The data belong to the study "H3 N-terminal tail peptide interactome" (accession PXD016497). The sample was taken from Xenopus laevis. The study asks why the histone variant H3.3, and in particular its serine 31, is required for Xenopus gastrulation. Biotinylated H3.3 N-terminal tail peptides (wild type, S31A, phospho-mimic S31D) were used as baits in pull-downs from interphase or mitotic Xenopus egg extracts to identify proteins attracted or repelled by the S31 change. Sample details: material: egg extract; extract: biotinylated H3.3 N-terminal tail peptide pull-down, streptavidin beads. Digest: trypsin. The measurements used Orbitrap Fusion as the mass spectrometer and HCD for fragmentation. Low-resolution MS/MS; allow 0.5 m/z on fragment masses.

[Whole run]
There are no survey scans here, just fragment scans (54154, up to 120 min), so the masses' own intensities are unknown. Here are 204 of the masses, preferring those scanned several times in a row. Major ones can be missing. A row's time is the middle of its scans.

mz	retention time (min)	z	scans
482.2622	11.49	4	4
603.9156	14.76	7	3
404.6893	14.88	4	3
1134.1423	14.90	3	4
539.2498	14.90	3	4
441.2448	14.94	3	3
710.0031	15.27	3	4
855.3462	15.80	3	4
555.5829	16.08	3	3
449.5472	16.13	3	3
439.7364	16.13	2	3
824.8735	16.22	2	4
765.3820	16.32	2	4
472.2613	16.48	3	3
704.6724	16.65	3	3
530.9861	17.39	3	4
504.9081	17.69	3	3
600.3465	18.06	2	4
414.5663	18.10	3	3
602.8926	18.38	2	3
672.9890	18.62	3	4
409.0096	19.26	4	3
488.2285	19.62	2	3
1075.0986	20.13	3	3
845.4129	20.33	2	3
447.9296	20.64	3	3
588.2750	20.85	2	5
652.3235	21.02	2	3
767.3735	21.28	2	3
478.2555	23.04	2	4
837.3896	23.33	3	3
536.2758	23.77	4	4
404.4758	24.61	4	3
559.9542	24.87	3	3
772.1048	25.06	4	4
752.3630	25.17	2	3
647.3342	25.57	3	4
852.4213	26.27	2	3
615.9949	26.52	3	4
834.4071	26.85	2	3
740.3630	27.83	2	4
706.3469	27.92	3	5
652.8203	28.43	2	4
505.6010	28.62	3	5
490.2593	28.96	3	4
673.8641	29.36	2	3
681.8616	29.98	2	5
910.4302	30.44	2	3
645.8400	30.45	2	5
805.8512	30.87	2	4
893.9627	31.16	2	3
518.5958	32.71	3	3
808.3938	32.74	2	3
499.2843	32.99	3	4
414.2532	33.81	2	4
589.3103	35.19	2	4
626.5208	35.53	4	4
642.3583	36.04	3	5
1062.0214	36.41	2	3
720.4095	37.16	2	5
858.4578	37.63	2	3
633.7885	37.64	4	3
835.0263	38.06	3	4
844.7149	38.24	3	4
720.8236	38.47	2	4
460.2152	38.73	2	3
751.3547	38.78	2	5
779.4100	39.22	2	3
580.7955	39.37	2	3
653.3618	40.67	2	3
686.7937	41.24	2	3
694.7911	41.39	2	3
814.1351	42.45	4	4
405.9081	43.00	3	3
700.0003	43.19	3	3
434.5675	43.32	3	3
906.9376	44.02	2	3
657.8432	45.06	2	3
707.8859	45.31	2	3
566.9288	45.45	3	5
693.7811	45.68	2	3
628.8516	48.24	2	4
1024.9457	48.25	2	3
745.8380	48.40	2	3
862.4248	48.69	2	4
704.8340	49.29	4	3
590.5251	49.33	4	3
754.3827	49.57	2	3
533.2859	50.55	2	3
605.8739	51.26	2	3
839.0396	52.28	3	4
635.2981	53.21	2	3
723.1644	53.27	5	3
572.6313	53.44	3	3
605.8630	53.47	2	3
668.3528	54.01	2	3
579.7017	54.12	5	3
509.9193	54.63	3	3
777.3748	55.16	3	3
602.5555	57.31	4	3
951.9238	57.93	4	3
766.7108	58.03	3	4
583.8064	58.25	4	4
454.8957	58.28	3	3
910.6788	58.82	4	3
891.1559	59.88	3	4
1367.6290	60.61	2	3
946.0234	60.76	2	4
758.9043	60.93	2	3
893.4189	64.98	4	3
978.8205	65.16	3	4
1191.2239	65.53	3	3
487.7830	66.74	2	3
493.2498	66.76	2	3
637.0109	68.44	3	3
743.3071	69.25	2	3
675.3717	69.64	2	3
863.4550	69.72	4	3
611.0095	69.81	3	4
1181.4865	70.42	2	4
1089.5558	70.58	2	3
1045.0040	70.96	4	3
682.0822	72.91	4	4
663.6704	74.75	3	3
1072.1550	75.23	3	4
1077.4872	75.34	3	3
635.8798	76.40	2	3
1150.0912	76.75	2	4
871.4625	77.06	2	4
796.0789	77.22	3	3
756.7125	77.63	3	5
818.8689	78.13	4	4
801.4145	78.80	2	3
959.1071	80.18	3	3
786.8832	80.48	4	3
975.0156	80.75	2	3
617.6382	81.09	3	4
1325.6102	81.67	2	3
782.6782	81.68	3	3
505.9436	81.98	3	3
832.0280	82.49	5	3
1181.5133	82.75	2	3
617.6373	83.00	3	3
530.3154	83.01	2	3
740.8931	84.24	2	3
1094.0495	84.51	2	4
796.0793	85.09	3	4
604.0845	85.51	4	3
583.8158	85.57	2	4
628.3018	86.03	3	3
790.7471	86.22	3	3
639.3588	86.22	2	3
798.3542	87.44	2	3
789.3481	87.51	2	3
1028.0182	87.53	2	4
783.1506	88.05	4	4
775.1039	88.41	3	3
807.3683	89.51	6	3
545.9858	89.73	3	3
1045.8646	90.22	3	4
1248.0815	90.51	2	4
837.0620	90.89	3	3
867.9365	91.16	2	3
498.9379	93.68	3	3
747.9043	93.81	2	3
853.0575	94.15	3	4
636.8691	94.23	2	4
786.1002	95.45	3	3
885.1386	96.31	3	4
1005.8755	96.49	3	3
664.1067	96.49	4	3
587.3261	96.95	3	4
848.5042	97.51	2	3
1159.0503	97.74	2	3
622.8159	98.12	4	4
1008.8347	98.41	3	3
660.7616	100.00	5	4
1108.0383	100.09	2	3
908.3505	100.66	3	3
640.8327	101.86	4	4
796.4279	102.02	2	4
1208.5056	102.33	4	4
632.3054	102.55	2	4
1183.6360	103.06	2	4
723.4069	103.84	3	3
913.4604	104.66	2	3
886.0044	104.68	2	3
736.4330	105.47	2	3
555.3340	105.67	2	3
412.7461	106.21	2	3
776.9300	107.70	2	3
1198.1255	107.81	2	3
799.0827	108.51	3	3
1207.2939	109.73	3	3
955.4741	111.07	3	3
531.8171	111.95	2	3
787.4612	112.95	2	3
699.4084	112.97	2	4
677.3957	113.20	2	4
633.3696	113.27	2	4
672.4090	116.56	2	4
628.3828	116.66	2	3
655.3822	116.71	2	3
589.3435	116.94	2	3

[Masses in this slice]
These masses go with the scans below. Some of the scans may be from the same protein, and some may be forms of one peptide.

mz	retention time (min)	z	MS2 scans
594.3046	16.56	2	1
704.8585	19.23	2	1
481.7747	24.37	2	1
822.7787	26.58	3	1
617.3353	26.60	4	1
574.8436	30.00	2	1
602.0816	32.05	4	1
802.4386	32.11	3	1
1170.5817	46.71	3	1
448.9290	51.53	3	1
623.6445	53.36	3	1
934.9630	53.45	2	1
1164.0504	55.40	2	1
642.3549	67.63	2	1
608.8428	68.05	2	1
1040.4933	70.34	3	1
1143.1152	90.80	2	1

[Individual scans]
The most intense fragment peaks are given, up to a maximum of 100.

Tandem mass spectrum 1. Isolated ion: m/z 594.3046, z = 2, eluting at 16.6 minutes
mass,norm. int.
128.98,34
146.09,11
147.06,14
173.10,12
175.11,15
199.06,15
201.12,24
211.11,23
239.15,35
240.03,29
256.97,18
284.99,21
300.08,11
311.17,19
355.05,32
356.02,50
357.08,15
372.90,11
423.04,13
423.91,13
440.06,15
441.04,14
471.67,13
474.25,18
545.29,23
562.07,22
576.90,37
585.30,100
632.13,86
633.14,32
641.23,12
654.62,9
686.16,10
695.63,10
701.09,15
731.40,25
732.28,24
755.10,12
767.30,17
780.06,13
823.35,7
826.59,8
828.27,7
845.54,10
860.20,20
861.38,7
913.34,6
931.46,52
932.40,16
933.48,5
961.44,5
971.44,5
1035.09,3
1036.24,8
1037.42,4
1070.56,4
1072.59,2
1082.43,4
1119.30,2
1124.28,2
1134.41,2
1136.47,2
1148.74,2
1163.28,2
Peak identities:
175.11	y(1) +R
474.25	y(4) +AVE
545.29	y(5) +A
632.13	y(6) +S
731.40	y(7) +V
931.46	y(9) +AE
256.97	b(2) +QQ
913.34	y(9)-H2O
239.15	b(2)-H2O
311.17	b(3)-NH3
767.30	b(8)-H2O
300.08	a(3)
585.30	precursor-H2O++
633.14	y(6) 13C
932.40	y(9) 13C
Sequence: QQAEVSAAVER, confident

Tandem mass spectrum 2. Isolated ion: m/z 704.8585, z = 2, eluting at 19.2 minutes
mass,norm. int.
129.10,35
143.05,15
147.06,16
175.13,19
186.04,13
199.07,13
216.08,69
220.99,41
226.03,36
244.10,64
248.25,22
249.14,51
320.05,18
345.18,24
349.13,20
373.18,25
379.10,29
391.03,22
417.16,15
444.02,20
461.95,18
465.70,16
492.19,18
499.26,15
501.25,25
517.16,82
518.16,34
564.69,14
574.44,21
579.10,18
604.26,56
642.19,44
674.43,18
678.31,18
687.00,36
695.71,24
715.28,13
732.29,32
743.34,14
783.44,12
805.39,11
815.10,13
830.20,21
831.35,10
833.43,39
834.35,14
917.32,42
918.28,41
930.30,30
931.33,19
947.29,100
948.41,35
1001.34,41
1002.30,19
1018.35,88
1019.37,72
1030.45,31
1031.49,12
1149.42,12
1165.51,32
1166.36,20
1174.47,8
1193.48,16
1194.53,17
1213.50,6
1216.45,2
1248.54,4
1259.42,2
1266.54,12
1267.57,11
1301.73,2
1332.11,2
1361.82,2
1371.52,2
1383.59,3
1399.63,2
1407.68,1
Peak identities:
147.06	y(1) +K
248.25	y(2) +T
349.13	y(3) +T
517.16	y(5) +PA
604.26	y(6) +S
732.29	y(7) +Q
833.43	y(8) +T
417.16	y(8)++
947.29	y(9) +N
1018.35	y(10) +A
1165.51	y(11) +F
1266.54	y(12) +T
143.05	b(2) +AA
244.10	b(3) +T
391.03	b(4) +F
461.95	b(5) +A
805.39	b(8) +NTQ
129.10	y(1)-H2O
499.26	y(5)-H2O
715.28	y(7)-NH3
1248.54	y(12)-H2O
226.03	b(3)-H2O
373.18	b(4)-H2O
444.02	b(5)-H2O
216.08	a(3)
695.71	precursor-H2O++
518.16	y(5) 13C
834.35	y(8) 13C
948.41	y(9) 13C
1019.37	y(10) 13C
1166.36	y(11) 13C
1267.57	y(12) 13C
Sequence: AATFANTQSPATTK, confident

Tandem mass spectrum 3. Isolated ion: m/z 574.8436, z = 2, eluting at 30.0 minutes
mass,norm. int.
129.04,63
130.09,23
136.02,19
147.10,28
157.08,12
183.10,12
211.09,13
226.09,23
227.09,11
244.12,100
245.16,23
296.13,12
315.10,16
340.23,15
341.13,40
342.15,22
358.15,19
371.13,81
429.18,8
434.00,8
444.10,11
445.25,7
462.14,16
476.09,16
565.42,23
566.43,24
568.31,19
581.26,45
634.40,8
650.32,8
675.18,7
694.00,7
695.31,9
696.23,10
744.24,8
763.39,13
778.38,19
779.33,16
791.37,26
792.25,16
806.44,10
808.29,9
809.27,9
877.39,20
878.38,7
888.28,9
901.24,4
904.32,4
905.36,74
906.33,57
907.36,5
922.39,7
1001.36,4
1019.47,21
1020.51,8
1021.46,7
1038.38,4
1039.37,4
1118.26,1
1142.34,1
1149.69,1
Peak identities:
147.10	y(1) +K
244.12	y(2) +P
358.15	y(3) +N
568.31	y(5) +PL
778.38	y(7) +PL
371.13	b(3) +RVD
581.26	b(5) +PL
791.37	b(7) +PL
905.36	b(8) +N
226.09	y(2)-H2O
650.32	a(6)
763.39	a(7)
129.04	a(1) or y(1)-H2O
341.13	y(6)++ or y(3)-NH3
792.25	b(7) 13C
Sequence: RVDPLPLNPK, confident

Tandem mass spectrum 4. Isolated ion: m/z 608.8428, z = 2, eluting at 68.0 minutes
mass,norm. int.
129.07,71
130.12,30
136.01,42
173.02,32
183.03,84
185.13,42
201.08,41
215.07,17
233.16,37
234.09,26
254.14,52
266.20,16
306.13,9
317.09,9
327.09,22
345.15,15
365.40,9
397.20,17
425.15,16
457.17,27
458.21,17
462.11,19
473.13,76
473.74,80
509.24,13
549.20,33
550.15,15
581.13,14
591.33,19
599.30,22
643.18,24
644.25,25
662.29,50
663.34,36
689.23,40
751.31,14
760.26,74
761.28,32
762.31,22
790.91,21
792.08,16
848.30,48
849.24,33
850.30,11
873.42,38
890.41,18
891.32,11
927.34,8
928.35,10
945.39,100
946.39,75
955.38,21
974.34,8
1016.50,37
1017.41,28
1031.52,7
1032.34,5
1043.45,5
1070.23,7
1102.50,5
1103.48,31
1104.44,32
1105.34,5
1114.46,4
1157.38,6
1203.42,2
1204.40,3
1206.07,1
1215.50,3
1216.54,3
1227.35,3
Peak identities:
234.09	y(2) +SK
462.11	y(4) +DL
549.20	y(5) +S
662.29	y(6) +L
848.30	y(8) +SV
425.15	y(8)++
945.39	y(9) +P
473.74	y(9)++
1016.50	y(10) +A
509.24	y(10)++
1103.48	y(11) +S
201.08	b(2) +IS
129.07	y(1)-H2O
644.25	y(6)-H2O
927.34	y(9)-H2O
928.35	y(9)-NH3
183.03	b(2)-H2O
254.14	b(3)-H2O
173.02	a(2)
550.15	y(5) 13C
849.24	y(8) 13C
946.39	y(9) 13C
1017.41	y(10) 13C
Sequence: ISAPSVLSDLSK, confident

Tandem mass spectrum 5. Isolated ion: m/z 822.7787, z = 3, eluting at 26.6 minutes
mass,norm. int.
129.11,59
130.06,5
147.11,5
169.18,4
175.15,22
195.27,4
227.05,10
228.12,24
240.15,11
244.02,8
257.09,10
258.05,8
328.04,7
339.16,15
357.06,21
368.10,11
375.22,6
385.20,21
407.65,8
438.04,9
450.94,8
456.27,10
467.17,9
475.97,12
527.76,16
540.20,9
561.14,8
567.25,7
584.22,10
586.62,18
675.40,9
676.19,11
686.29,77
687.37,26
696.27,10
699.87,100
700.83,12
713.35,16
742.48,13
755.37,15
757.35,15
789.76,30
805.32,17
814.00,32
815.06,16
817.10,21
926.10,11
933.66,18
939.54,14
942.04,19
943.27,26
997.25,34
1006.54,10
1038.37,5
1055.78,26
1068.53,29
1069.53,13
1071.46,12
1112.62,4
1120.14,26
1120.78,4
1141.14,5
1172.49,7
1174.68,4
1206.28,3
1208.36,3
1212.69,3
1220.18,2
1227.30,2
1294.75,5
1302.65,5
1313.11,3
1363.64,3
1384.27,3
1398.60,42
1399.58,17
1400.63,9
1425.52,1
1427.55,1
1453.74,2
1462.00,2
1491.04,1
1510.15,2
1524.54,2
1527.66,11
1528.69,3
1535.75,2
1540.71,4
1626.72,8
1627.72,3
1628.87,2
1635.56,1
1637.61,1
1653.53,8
Peak identities:
175.15	y(1) +R
375.22	y(3) +TV
475.97	y(4) +T
686.29	y(6) +PL
407.65	y(7)++ +K
943.27	y(8) +E
1071.46	y(9) +Q
1172.49	y(10) +T
586.62	y(10)++
1398.60	y(12) +PE
699.87	y(12)++
467.17	y(12)+++
1527.66	y(13) +E
1626.72	y(14) +V
814.00	y(14)++
942.04	y(16)++ +QQ
1055.78	y(18)++ +VQ
1120.14	y(19)++ +E
789.76	y(20)+++ +K
228.12	b(2) +VK
357.06	b(3) +E
456.27	b(4) +V
584.22	b(5) +Q
1068.53	b(9)
1294.75	b(11) +PE
257.09	y(2)-NH3
755.37	y(13)-H2O++
339.16	b(3)-H2O
438.04	b(4)-H2O
567.25	b(5)-NH3
939.54	b(16)++ or b(8)
687.37	y(6) 13C
1069.53	b(9) 13C
1399.58	y(12) 13C
1528.69	y(13) 13C
1627.72	y(14) 13C
Sequence: VKEVQQQVEPETQEKPLTTVR, confident

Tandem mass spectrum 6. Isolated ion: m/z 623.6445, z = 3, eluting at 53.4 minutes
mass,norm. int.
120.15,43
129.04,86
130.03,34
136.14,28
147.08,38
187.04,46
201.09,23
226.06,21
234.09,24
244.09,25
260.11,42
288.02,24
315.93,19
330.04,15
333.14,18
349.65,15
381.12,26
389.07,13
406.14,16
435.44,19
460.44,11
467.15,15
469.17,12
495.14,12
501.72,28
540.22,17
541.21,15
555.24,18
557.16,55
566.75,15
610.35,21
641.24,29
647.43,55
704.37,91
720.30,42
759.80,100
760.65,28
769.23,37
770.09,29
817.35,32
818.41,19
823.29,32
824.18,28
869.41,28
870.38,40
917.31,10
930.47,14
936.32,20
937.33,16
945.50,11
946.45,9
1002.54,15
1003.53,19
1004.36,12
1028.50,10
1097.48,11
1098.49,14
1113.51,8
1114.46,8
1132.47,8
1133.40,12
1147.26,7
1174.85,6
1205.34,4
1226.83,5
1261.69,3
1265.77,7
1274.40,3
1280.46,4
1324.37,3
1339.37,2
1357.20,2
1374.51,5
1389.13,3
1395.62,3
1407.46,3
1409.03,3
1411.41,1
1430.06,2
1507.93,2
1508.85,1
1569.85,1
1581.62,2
Peak identities:
147.08	y(1) +K
234.09	y(2) +S
381.12	y(3) +F
720.30	y(6) +PLE
945.50	y(8) +PK
315.93	y(8)+++
1002.54	y(9) +G
501.72	y(9)++
647.43	y(11)++ +YQ
704.37	y(12)++ +N
870.38	y(15)++ +GFQ
187.04	b(2) +EG
129.04	y(1)-H2O
1113.51	y(10)-NH3
1132.47	b(10)-NH3
566.75	b(10)-NH3++ or b(10)-H2O++
120.15	imm(F)
136.14	imm(Y)
Sequence: EGFQNYQGPKPLEFSK, confident

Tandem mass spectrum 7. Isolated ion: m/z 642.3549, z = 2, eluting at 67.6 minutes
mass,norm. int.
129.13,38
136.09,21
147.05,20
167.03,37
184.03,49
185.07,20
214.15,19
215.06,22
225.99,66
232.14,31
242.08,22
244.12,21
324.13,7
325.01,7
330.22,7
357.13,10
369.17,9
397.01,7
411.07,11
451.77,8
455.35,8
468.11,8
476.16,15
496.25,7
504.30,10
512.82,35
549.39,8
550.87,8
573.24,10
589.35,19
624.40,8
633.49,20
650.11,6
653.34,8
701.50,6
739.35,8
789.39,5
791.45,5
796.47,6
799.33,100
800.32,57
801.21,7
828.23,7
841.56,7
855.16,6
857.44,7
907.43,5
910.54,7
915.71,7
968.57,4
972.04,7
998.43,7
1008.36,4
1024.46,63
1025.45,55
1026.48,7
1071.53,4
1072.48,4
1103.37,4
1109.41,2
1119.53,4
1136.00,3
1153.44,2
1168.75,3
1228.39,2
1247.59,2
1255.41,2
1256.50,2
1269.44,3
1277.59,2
Peak identities:
147.05	y(1) +K
476.16	y(4) +SLE
589.35	y(5) +L
799.33	y(7) +PL
1024.46	y(9) +PQ
512.82	y(9)++
357.13	b(3) +QMP
1008.36	b(9)
129.13	y(1)-H2O
910.54	y(8)-NH3
455.35	y(8)-H2O++
242.08	b(2)-H2O
468.11	b(4)-NH3
791.45	b(7)-NH3
1119.53	b(10)-H2O
232.14	a(2)
633.49	precursor-H2O++
800.32	y(7) 13C
Sequence: QMPQPLLSLEK, confident

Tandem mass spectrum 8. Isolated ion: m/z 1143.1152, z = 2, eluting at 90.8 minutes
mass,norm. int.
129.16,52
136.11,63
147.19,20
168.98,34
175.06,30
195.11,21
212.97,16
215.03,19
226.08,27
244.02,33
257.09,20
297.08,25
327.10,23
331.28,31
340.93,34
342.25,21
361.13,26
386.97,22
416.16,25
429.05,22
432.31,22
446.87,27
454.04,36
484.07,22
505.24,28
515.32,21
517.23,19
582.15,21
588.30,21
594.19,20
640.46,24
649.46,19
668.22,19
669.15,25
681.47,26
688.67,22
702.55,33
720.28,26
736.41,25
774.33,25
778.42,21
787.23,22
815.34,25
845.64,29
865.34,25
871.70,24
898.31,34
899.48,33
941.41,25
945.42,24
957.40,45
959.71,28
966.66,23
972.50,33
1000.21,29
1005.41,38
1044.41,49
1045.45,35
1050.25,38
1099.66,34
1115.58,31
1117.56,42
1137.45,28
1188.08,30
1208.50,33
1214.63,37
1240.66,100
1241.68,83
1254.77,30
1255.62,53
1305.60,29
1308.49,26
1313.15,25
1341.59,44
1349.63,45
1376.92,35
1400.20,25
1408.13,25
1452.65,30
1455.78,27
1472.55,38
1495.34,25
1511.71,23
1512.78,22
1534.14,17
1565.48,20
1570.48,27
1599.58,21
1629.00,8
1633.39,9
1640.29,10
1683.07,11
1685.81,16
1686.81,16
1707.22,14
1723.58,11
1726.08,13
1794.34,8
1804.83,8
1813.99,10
Peak identities:
147.19	y(1) +K
361.13	y(3) +TL
957.40	y(9)
1044.41	y(10) +S
1240.66	y(12) +PV
1341.59	y(13) +T
1511.71	y(15) +GL
1685.81	y(17) +SS
1813.99	y(18) +Q
774.33	b(7)
129.16	y(1)-H2O
212.97	b(2)-H2O
454.04	b(4)-H2O
582.15	b(5)-H2O
669.15	b(6)-H2O
1241.68	y(12) 13C
1512.78	y(15) 13C
1686.81	y(17) 13C
Sequence: ETLQQSSGLTPVSPATVDLTLK, fairly confident

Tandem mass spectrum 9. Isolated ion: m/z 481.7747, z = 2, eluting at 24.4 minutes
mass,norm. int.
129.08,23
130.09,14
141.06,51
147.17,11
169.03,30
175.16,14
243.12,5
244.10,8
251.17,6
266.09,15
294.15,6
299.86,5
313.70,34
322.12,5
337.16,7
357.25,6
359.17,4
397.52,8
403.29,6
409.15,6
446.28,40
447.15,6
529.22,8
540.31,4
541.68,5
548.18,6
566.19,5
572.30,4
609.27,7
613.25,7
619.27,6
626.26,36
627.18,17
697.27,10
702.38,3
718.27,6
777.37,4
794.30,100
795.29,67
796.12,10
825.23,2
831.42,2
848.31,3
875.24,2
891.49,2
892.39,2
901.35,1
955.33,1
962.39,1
Peak identities:
175.16	y(1) +R
529.22	y(5)
626.26	y(6) +P
313.70	y(6)++
697.27	y(7) +A
794.30	y(8) +P
397.52	y(8)++
891.49	y(9) +P
446.28	y(9)++
169.03	b(2) +AP
266.09	b(3) +P
337.16	b(4) +A
609.27	y(6)-NH3
777.37	y(8)-NH3
141.06	a(2)
627.18	y(6) 13C
Sequence: APPAPPSGLR, confident

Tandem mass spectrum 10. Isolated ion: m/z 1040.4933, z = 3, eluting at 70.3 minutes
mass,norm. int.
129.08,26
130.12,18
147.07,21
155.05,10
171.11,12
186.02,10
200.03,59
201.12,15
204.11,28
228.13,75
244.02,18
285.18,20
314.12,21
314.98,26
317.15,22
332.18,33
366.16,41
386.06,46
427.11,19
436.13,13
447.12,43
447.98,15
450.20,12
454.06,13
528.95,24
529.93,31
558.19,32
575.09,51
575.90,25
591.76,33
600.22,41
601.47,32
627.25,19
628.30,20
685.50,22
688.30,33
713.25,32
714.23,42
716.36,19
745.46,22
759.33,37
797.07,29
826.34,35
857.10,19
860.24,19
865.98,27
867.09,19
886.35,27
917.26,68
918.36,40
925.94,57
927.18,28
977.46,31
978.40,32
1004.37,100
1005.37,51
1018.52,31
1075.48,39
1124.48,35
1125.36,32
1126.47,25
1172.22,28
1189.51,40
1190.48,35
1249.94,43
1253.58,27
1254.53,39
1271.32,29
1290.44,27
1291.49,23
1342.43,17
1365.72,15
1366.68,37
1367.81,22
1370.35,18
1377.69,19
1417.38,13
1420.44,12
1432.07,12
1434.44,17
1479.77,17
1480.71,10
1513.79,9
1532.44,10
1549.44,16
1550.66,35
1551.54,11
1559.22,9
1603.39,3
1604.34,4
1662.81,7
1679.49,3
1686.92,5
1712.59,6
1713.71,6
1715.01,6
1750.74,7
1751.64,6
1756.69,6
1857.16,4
Peak identities:
147.07	y(1) +K
204.11	y(2) +G
332.18	y(3) +Q
447.12	y(4) +D
575.09	y(5) +Q
688.30	y(6) +I
759.33	y(7) +A
860.24	y(8) +T
917.26	y(9) +G
1004.37	y(10) +S
1075.48	y(11) +A
1189.51	y(12) +N
1290.44	y(13) +T
1377.69	y(14) +S
1434.44	y(15) +G
1549.44	y(16) +D
228.13	b(2) +NL
285.18	b(3) +G
386.06	b(4) +T
129.08	y(1)-H2O
186.02	y(2)-H2O
314.12	y(3)-H2O
1253.58	b(13)-H2O
1254.53	b(13)-NH3
200.03	a(2)
447.98	y(4) 13C
575.90	y(5) 13C
918.36	y(9) 13C
1005.37	y(10) 13C
1190.48	y(12) 13C
1291.49	y(13) 13C
Sequence: NLGTPSELESTAAVAEDGSTNASGTAIQDQGK, confident

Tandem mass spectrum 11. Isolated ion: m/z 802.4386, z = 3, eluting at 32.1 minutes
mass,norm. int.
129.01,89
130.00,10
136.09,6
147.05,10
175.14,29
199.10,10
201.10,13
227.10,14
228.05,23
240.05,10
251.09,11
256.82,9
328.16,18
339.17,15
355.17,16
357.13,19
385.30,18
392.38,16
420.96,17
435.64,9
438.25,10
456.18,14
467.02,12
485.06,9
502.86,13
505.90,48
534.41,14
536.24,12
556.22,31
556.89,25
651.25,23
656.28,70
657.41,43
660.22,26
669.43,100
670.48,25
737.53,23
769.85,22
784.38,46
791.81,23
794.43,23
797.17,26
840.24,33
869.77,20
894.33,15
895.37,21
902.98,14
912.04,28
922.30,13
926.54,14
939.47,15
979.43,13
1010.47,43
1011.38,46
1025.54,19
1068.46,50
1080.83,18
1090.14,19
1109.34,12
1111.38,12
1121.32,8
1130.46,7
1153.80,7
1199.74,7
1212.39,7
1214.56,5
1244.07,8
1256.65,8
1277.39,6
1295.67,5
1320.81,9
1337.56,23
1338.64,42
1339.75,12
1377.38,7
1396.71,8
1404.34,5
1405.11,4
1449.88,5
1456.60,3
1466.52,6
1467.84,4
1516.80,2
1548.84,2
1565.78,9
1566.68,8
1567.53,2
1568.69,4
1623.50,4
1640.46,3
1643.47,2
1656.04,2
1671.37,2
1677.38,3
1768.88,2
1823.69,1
Peak identities:
175.14	y(1) +R
656.28	y(6)
784.38	y(7) +K
1010.47	y(9) +PE
505.90	y(9)++
556.22	y(10)++ +T
1337.56	y(12) +PE
669.43	y(12)++
1565.78	y(14) +VE
1025.54	y(18)++
1153.80	y(20)++ +KE
228.05	b(2) +VK
357.13	b(3) +E
456.18	b(4) +V
840.24	b(7) +QQQ
420.96	b(7)++
939.47	b(8) +V
1068.46	b(9) +E
328.16	y(3)-NH3
895.37	y(8)-H2O
660.22	y(12)-H2O++
339.17	b(3)-H2O
438.25	b(4)-H2O
922.30	b(8)-NH3
1566.68	y(14) 13C
Sequence: VKEVQQQVEPETPEKPLTAVR, confident

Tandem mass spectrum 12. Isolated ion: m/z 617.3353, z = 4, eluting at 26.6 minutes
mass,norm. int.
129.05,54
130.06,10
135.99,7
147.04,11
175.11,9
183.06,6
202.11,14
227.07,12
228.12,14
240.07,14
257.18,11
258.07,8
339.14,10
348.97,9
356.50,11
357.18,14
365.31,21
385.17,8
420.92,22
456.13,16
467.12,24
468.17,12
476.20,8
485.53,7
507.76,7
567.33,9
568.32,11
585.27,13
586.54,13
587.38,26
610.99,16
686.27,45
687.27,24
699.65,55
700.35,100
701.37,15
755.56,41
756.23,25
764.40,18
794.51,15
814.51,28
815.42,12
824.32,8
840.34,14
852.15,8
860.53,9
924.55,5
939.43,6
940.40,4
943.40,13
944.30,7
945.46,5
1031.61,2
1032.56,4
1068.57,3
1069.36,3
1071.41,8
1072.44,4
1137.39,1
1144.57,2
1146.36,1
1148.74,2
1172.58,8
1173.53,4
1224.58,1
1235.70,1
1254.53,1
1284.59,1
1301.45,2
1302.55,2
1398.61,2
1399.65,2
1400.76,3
Same neutral mass as scan 5, in a different charge state and at about the same time. Recurring here: that scan's y(6), y(8), y(9), y(10), y(10)++, y(12), y(12)++ and y(12)+++.
Peak identities:
175.11	y(1) +R
476.20	y(4) +TTV
686.27	y(6) +PL
814.51	y(7) +K
943.40	y(8) +E
1071.41	y(9) +Q
1172.58	y(10) +T
586.54	y(10)++
1301.45	y(11) +E
1398.61	y(12) +P
700.35	y(12)++
467.12	y(12)+++
764.40	y(13)++ +E
228.12	b(2) +VK
456.13	b(4) +EV
356.50	b(6)++ +QQ
840.34	b(7) +Q
420.92	b(7)++
1068.57	b(9) +VE
257.18	y(2)-NH3
755.56	y(13)-H2O++
339.14	b(3)-H2O
567.33	b(5)-NH3
357.18	b(3) or y(3)-H2O
687.27	y(6) 13C
815.42	y(7) 13C
944.30	y(8) 13C
1072.44	y(9) 13C
1173.53	y(10) 13C
1302.55	y(11) 13C
1399.65	y(12) 13C
Sequence: VKEVQQQVEPETQEKPLTTVR, confident

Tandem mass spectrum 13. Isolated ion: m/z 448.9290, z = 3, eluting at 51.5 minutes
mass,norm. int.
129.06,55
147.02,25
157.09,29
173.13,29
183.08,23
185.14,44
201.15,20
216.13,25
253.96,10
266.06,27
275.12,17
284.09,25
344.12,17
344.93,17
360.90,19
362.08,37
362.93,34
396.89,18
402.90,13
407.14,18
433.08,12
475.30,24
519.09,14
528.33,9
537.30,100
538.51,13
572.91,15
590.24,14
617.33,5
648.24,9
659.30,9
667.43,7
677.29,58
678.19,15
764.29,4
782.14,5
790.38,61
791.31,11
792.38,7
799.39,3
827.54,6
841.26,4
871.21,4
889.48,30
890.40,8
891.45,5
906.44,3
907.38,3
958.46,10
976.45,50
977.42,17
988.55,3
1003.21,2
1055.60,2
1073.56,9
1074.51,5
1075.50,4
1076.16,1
Relative to scan 4, the neutral mass is about 128.09 Da heavier. Shared peaks include scan 4's b(2). Moved by the same mass: scan 4's y(2) to 362.08 (y(3) here), y(4) to 590.24 (y(5) here), y(5) to 677.29 (y(6) here), y(6) to 790.38 (y(7) here), y(8) to 976.45 (y(9) here).
Peak identities:
147.02	y(1) +K
275.12	y(2) +K
362.08	y(3) +S
475.30	y(4) +L
590.24	y(5) +D
677.29	y(6) +S
790.38	y(7) +L
889.48	y(8) +V
976.45	y(9) +S
1073.56	y(10) +P
537.30	y(10)++
572.91	y(11)++ +A
201.15	b(2) +IS
185.14	b(4)++ +AP
129.06	y(1)-H2O
344.12	y(3)-H2O
659.30	y(6)-H2O
958.46	y(9)-H2O
1055.60	y(10)-H2O
528.33	y(10)-H2O++
183.08	b(2)-H2O
173.13	a(2)
678.19	y(6) 13C
791.31	y(7) 13C
890.40	y(8) 13C
977.42	y(9) 13C
1074.51	y(10) 13C
Sequence: ISAPSVLSDLSKK, confident

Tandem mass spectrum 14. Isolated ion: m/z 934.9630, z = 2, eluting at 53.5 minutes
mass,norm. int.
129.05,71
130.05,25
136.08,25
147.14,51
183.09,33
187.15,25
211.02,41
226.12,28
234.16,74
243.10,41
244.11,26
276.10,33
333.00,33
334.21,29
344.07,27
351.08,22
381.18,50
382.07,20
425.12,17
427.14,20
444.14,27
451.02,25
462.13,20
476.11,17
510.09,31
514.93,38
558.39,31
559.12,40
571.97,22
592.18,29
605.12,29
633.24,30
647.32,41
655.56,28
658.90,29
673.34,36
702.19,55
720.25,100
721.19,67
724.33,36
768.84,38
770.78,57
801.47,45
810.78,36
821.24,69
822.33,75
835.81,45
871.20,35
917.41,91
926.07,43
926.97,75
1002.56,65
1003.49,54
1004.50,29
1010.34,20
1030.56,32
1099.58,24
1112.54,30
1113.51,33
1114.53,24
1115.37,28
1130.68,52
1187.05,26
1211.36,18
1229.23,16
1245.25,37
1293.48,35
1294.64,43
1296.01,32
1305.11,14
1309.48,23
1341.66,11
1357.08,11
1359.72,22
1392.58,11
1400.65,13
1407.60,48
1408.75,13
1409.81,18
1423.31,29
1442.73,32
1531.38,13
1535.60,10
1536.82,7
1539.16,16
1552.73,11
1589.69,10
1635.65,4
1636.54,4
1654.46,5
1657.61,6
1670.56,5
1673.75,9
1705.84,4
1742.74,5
The same neutral mass as scan 6, in a different charge state and at about the same time. Shared peaks include scan 6's b(2), y(1), y(2), y(3), y(6), y(9) and y(11)++.
Peak identities:
147.14	y(1) +K
234.16	y(2) +S
381.18	y(3) +F
720.25	y(6) +PLE
1002.56	y(9) +GPK
1130.68	y(10) +Q
1293.48	y(11) +Y
647.32	y(11)++
1407.60	y(12) +N
187.15	b(2) +EG
462.13	b(4) +FQ
1359.72	b(12)
1635.65	b(14) +EF
129.05	y(1)-H2O
444.14	b(4)-H2O
559.12	b(5)-NH3
1341.66	b(12)-H2O
1705.84	b(15)-NH3
926.07	precursor-H2O++
136.08	imm(Y)
1408.75	y(12) 13C
1636.54	b(14) 13C
Sequence: EGFQNYQGPKPLEFSK, confident

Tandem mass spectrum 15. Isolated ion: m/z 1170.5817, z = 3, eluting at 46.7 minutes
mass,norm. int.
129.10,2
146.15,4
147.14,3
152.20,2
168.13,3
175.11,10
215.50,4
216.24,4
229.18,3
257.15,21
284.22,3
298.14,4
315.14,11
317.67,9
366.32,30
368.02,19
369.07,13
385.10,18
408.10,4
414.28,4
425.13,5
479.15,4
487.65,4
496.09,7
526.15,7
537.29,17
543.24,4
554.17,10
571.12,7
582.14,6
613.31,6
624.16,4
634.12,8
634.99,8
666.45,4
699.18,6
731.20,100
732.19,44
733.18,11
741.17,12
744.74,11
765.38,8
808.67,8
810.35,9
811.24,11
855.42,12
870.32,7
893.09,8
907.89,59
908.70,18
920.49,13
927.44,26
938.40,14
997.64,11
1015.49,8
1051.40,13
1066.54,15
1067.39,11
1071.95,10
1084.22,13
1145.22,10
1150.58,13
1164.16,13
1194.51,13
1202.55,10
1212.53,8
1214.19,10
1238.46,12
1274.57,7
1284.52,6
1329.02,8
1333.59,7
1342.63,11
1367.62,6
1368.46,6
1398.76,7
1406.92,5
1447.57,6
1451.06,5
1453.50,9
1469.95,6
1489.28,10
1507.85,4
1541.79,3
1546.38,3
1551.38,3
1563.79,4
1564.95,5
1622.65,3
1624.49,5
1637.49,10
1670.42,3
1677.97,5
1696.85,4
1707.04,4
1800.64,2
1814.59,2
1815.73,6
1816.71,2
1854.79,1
Peak identities:
175.11	y(1) +R
537.29	y(4) +PQH
634.12	y(5) +P
317.67	y(5)++
731.20	y(6) +P
366.32	y(6)++
927.44	y(8) +PV
1202.55	y(11) +STS
744.74	y(14)++ +SQA
808.67	y(15)++ +Q
907.89	y(17)++ +PT
1015.49	y(19)++ +SQ
1071.95	y(20)++ +L
1150.58	y(22)++ +GV
1214.19	y(23)++ +Q
1342.63	y(25)++ +QQ
257.15	b(2) +QQ
385.10	b(3) +Q
571.12	b(4) +W
699.18	b(5) +Q
1367.62	b(11)
368.02	b(3)-NH3
554.17	b(4)-NH3
810.35	b(6)-NH3
1066.54	b(8)-NH3
1194.51	b(9)-NH3
229.18	a(2)
543.24	a(4)
938.40	b(7)-NH3 or b(16)-H2O++
732.19	y(6) 13C
1067.39	b(8)-NH3 13C
1368.46	b(11) 13C
Sequence: QQQWQQQQQGVLSQPTQSQASTSPVPPPQHR, confident

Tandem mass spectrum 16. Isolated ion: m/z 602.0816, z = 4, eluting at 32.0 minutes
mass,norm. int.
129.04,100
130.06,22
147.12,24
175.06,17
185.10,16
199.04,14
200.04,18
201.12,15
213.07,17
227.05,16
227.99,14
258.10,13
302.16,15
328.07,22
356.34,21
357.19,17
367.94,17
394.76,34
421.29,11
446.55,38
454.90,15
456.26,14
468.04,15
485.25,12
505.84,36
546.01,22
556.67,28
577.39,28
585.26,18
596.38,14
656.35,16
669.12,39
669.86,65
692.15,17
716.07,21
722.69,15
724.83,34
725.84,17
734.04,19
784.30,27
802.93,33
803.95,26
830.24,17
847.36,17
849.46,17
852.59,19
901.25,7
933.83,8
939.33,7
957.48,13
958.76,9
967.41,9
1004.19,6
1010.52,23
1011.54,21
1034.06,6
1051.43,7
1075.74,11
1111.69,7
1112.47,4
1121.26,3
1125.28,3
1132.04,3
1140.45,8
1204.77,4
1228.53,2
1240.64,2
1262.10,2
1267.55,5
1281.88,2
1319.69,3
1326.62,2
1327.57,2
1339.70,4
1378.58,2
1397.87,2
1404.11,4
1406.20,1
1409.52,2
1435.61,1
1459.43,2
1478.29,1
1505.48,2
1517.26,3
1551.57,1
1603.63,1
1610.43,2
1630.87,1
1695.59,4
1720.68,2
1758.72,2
Same neutral mass as scan 11, at another charge and at about the same time. The peaks in common include scan 11's b(8), y(1), y(6), y(7), y(9), y(9)++, y(10)++ and y(12)++.
Peak identities:
175.06	y(1) +R
656.35	y(6)
784.30	y(7) +K
1010.52	y(9) +PE
505.84	y(9)++
1111.69	y(10) +T
556.67	y(10)++
1240.64	y(11) +E
669.86	y(12)++ +P
734.04	y(13)++ +E
847.36	y(15)++ +QV
456.26	b(4)
939.33	b(8)
328.07	y(3)-NH3
1319.69	y(12)-H2O
724.83	y(13)-H2O++
1051.43	b(9)-NH3
200.04	a(2)
446.55	y(12)+++ or y(4)
Sequence: VKEVQQQVEPETPEKPLTAVR, confident

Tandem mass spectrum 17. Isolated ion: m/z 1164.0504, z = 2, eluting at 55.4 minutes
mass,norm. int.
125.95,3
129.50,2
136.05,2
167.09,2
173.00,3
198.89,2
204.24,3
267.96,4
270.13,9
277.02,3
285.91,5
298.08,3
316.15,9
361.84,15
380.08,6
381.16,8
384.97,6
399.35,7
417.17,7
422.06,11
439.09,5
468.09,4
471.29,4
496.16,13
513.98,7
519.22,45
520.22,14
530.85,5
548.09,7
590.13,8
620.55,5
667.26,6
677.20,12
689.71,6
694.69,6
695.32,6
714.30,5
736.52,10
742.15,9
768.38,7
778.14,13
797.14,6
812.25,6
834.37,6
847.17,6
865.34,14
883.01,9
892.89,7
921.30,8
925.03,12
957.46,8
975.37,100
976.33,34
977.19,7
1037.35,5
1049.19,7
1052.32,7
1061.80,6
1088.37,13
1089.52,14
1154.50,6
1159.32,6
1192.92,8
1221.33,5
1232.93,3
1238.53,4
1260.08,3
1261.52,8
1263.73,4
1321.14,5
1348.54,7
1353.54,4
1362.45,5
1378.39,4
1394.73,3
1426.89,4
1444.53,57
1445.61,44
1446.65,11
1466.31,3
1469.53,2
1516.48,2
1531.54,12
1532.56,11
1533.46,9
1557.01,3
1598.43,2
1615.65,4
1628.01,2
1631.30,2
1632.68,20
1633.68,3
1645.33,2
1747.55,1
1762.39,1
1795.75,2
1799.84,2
Peak identities:
422.06	y(4)
519.22	y(5) +P
590.13	y(6) +A
677.20	y(7) +S
975.37	y(10) +PSN
1088.37	y(11) +L
1444.53	y(15)
1531.54	y(16) +S
1632.68	y(17) +T
1795.75	y(18) +Y
316.15	b(3) +ESV
417.17	b(4) +T
1615.65	y(17)-NH3
198.89	b(2)-H2O
298.08	b(3)-H2O
513.98	b(5)-H2O
778.14	b(7)-H2O
865.34	b(8)-H2O
1221.33	b(12)-H2O
667.26	a(6)
136.05	imm(Y)
520.22	y(5) 13C
976.33	y(10) 13C
1445.61	y(15) 13C
1532.56	y(16) 13C
Sequence: ESVTDYTSPSTALPSNSAPSSTK, confident

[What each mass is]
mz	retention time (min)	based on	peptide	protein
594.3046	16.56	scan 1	QQAEVSAAVER	prrc2c.L
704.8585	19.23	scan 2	AATFANTQSPATTK	a variant or close relative of prrc2c.L
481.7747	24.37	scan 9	APPAPPSGLR	prrc2c.L
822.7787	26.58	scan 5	VKEVQQQVEPETQEKPLTTVR	prrc2c.L
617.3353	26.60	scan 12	VKEVQQQVEPETQEKPLTTVR	prrc2c.L
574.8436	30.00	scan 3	RVDPLPLNPK	prrc2c.L
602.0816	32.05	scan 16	VKEVQQQVEPETPEKPLTAVR	a variant or close relative of prrc2c.L
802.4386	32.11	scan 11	VKEVQQQVEPETPEKPLTAVR	a variant or close relative of prrc2c.L
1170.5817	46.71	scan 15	QQQWQQQQQGVLSQPTQSQASTSPVPPPQHR	prrc2c.L
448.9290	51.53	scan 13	ISAPSVLSDLSKK	prrc2c.L
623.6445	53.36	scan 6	EGFQNYQGPKPLEFSK	prrc2c.L
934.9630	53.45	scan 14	EGFQNYQGPKPLEFSK	prrc2c.L
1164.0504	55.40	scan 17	ESVTDYTSPSTALPSNSAPSSTK	a variant or close relative of prrc2c.L
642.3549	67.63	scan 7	QMPQPLLSLEK	prrc2c.L
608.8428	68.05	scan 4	ISAPSVLSDLSK	prrc2c.L
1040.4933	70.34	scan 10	NLGTPSELESTAAVAEDGSTNASGTAIQDQGK	prrc2c.L
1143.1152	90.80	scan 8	ETLQQSSGLTPVSPATVDLTLK	a variant or close relative of prrc2c.L

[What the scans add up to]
- Scans 1, 2, 3, 4, 5, 6, 7, 8, 9, 10, 11, 12, 13, 14, 15, 16 and 17: 14 peptides of protein PRRC2C isoform X1 (prrc2c.L, A0A8J0UXG1) or of its close relatives.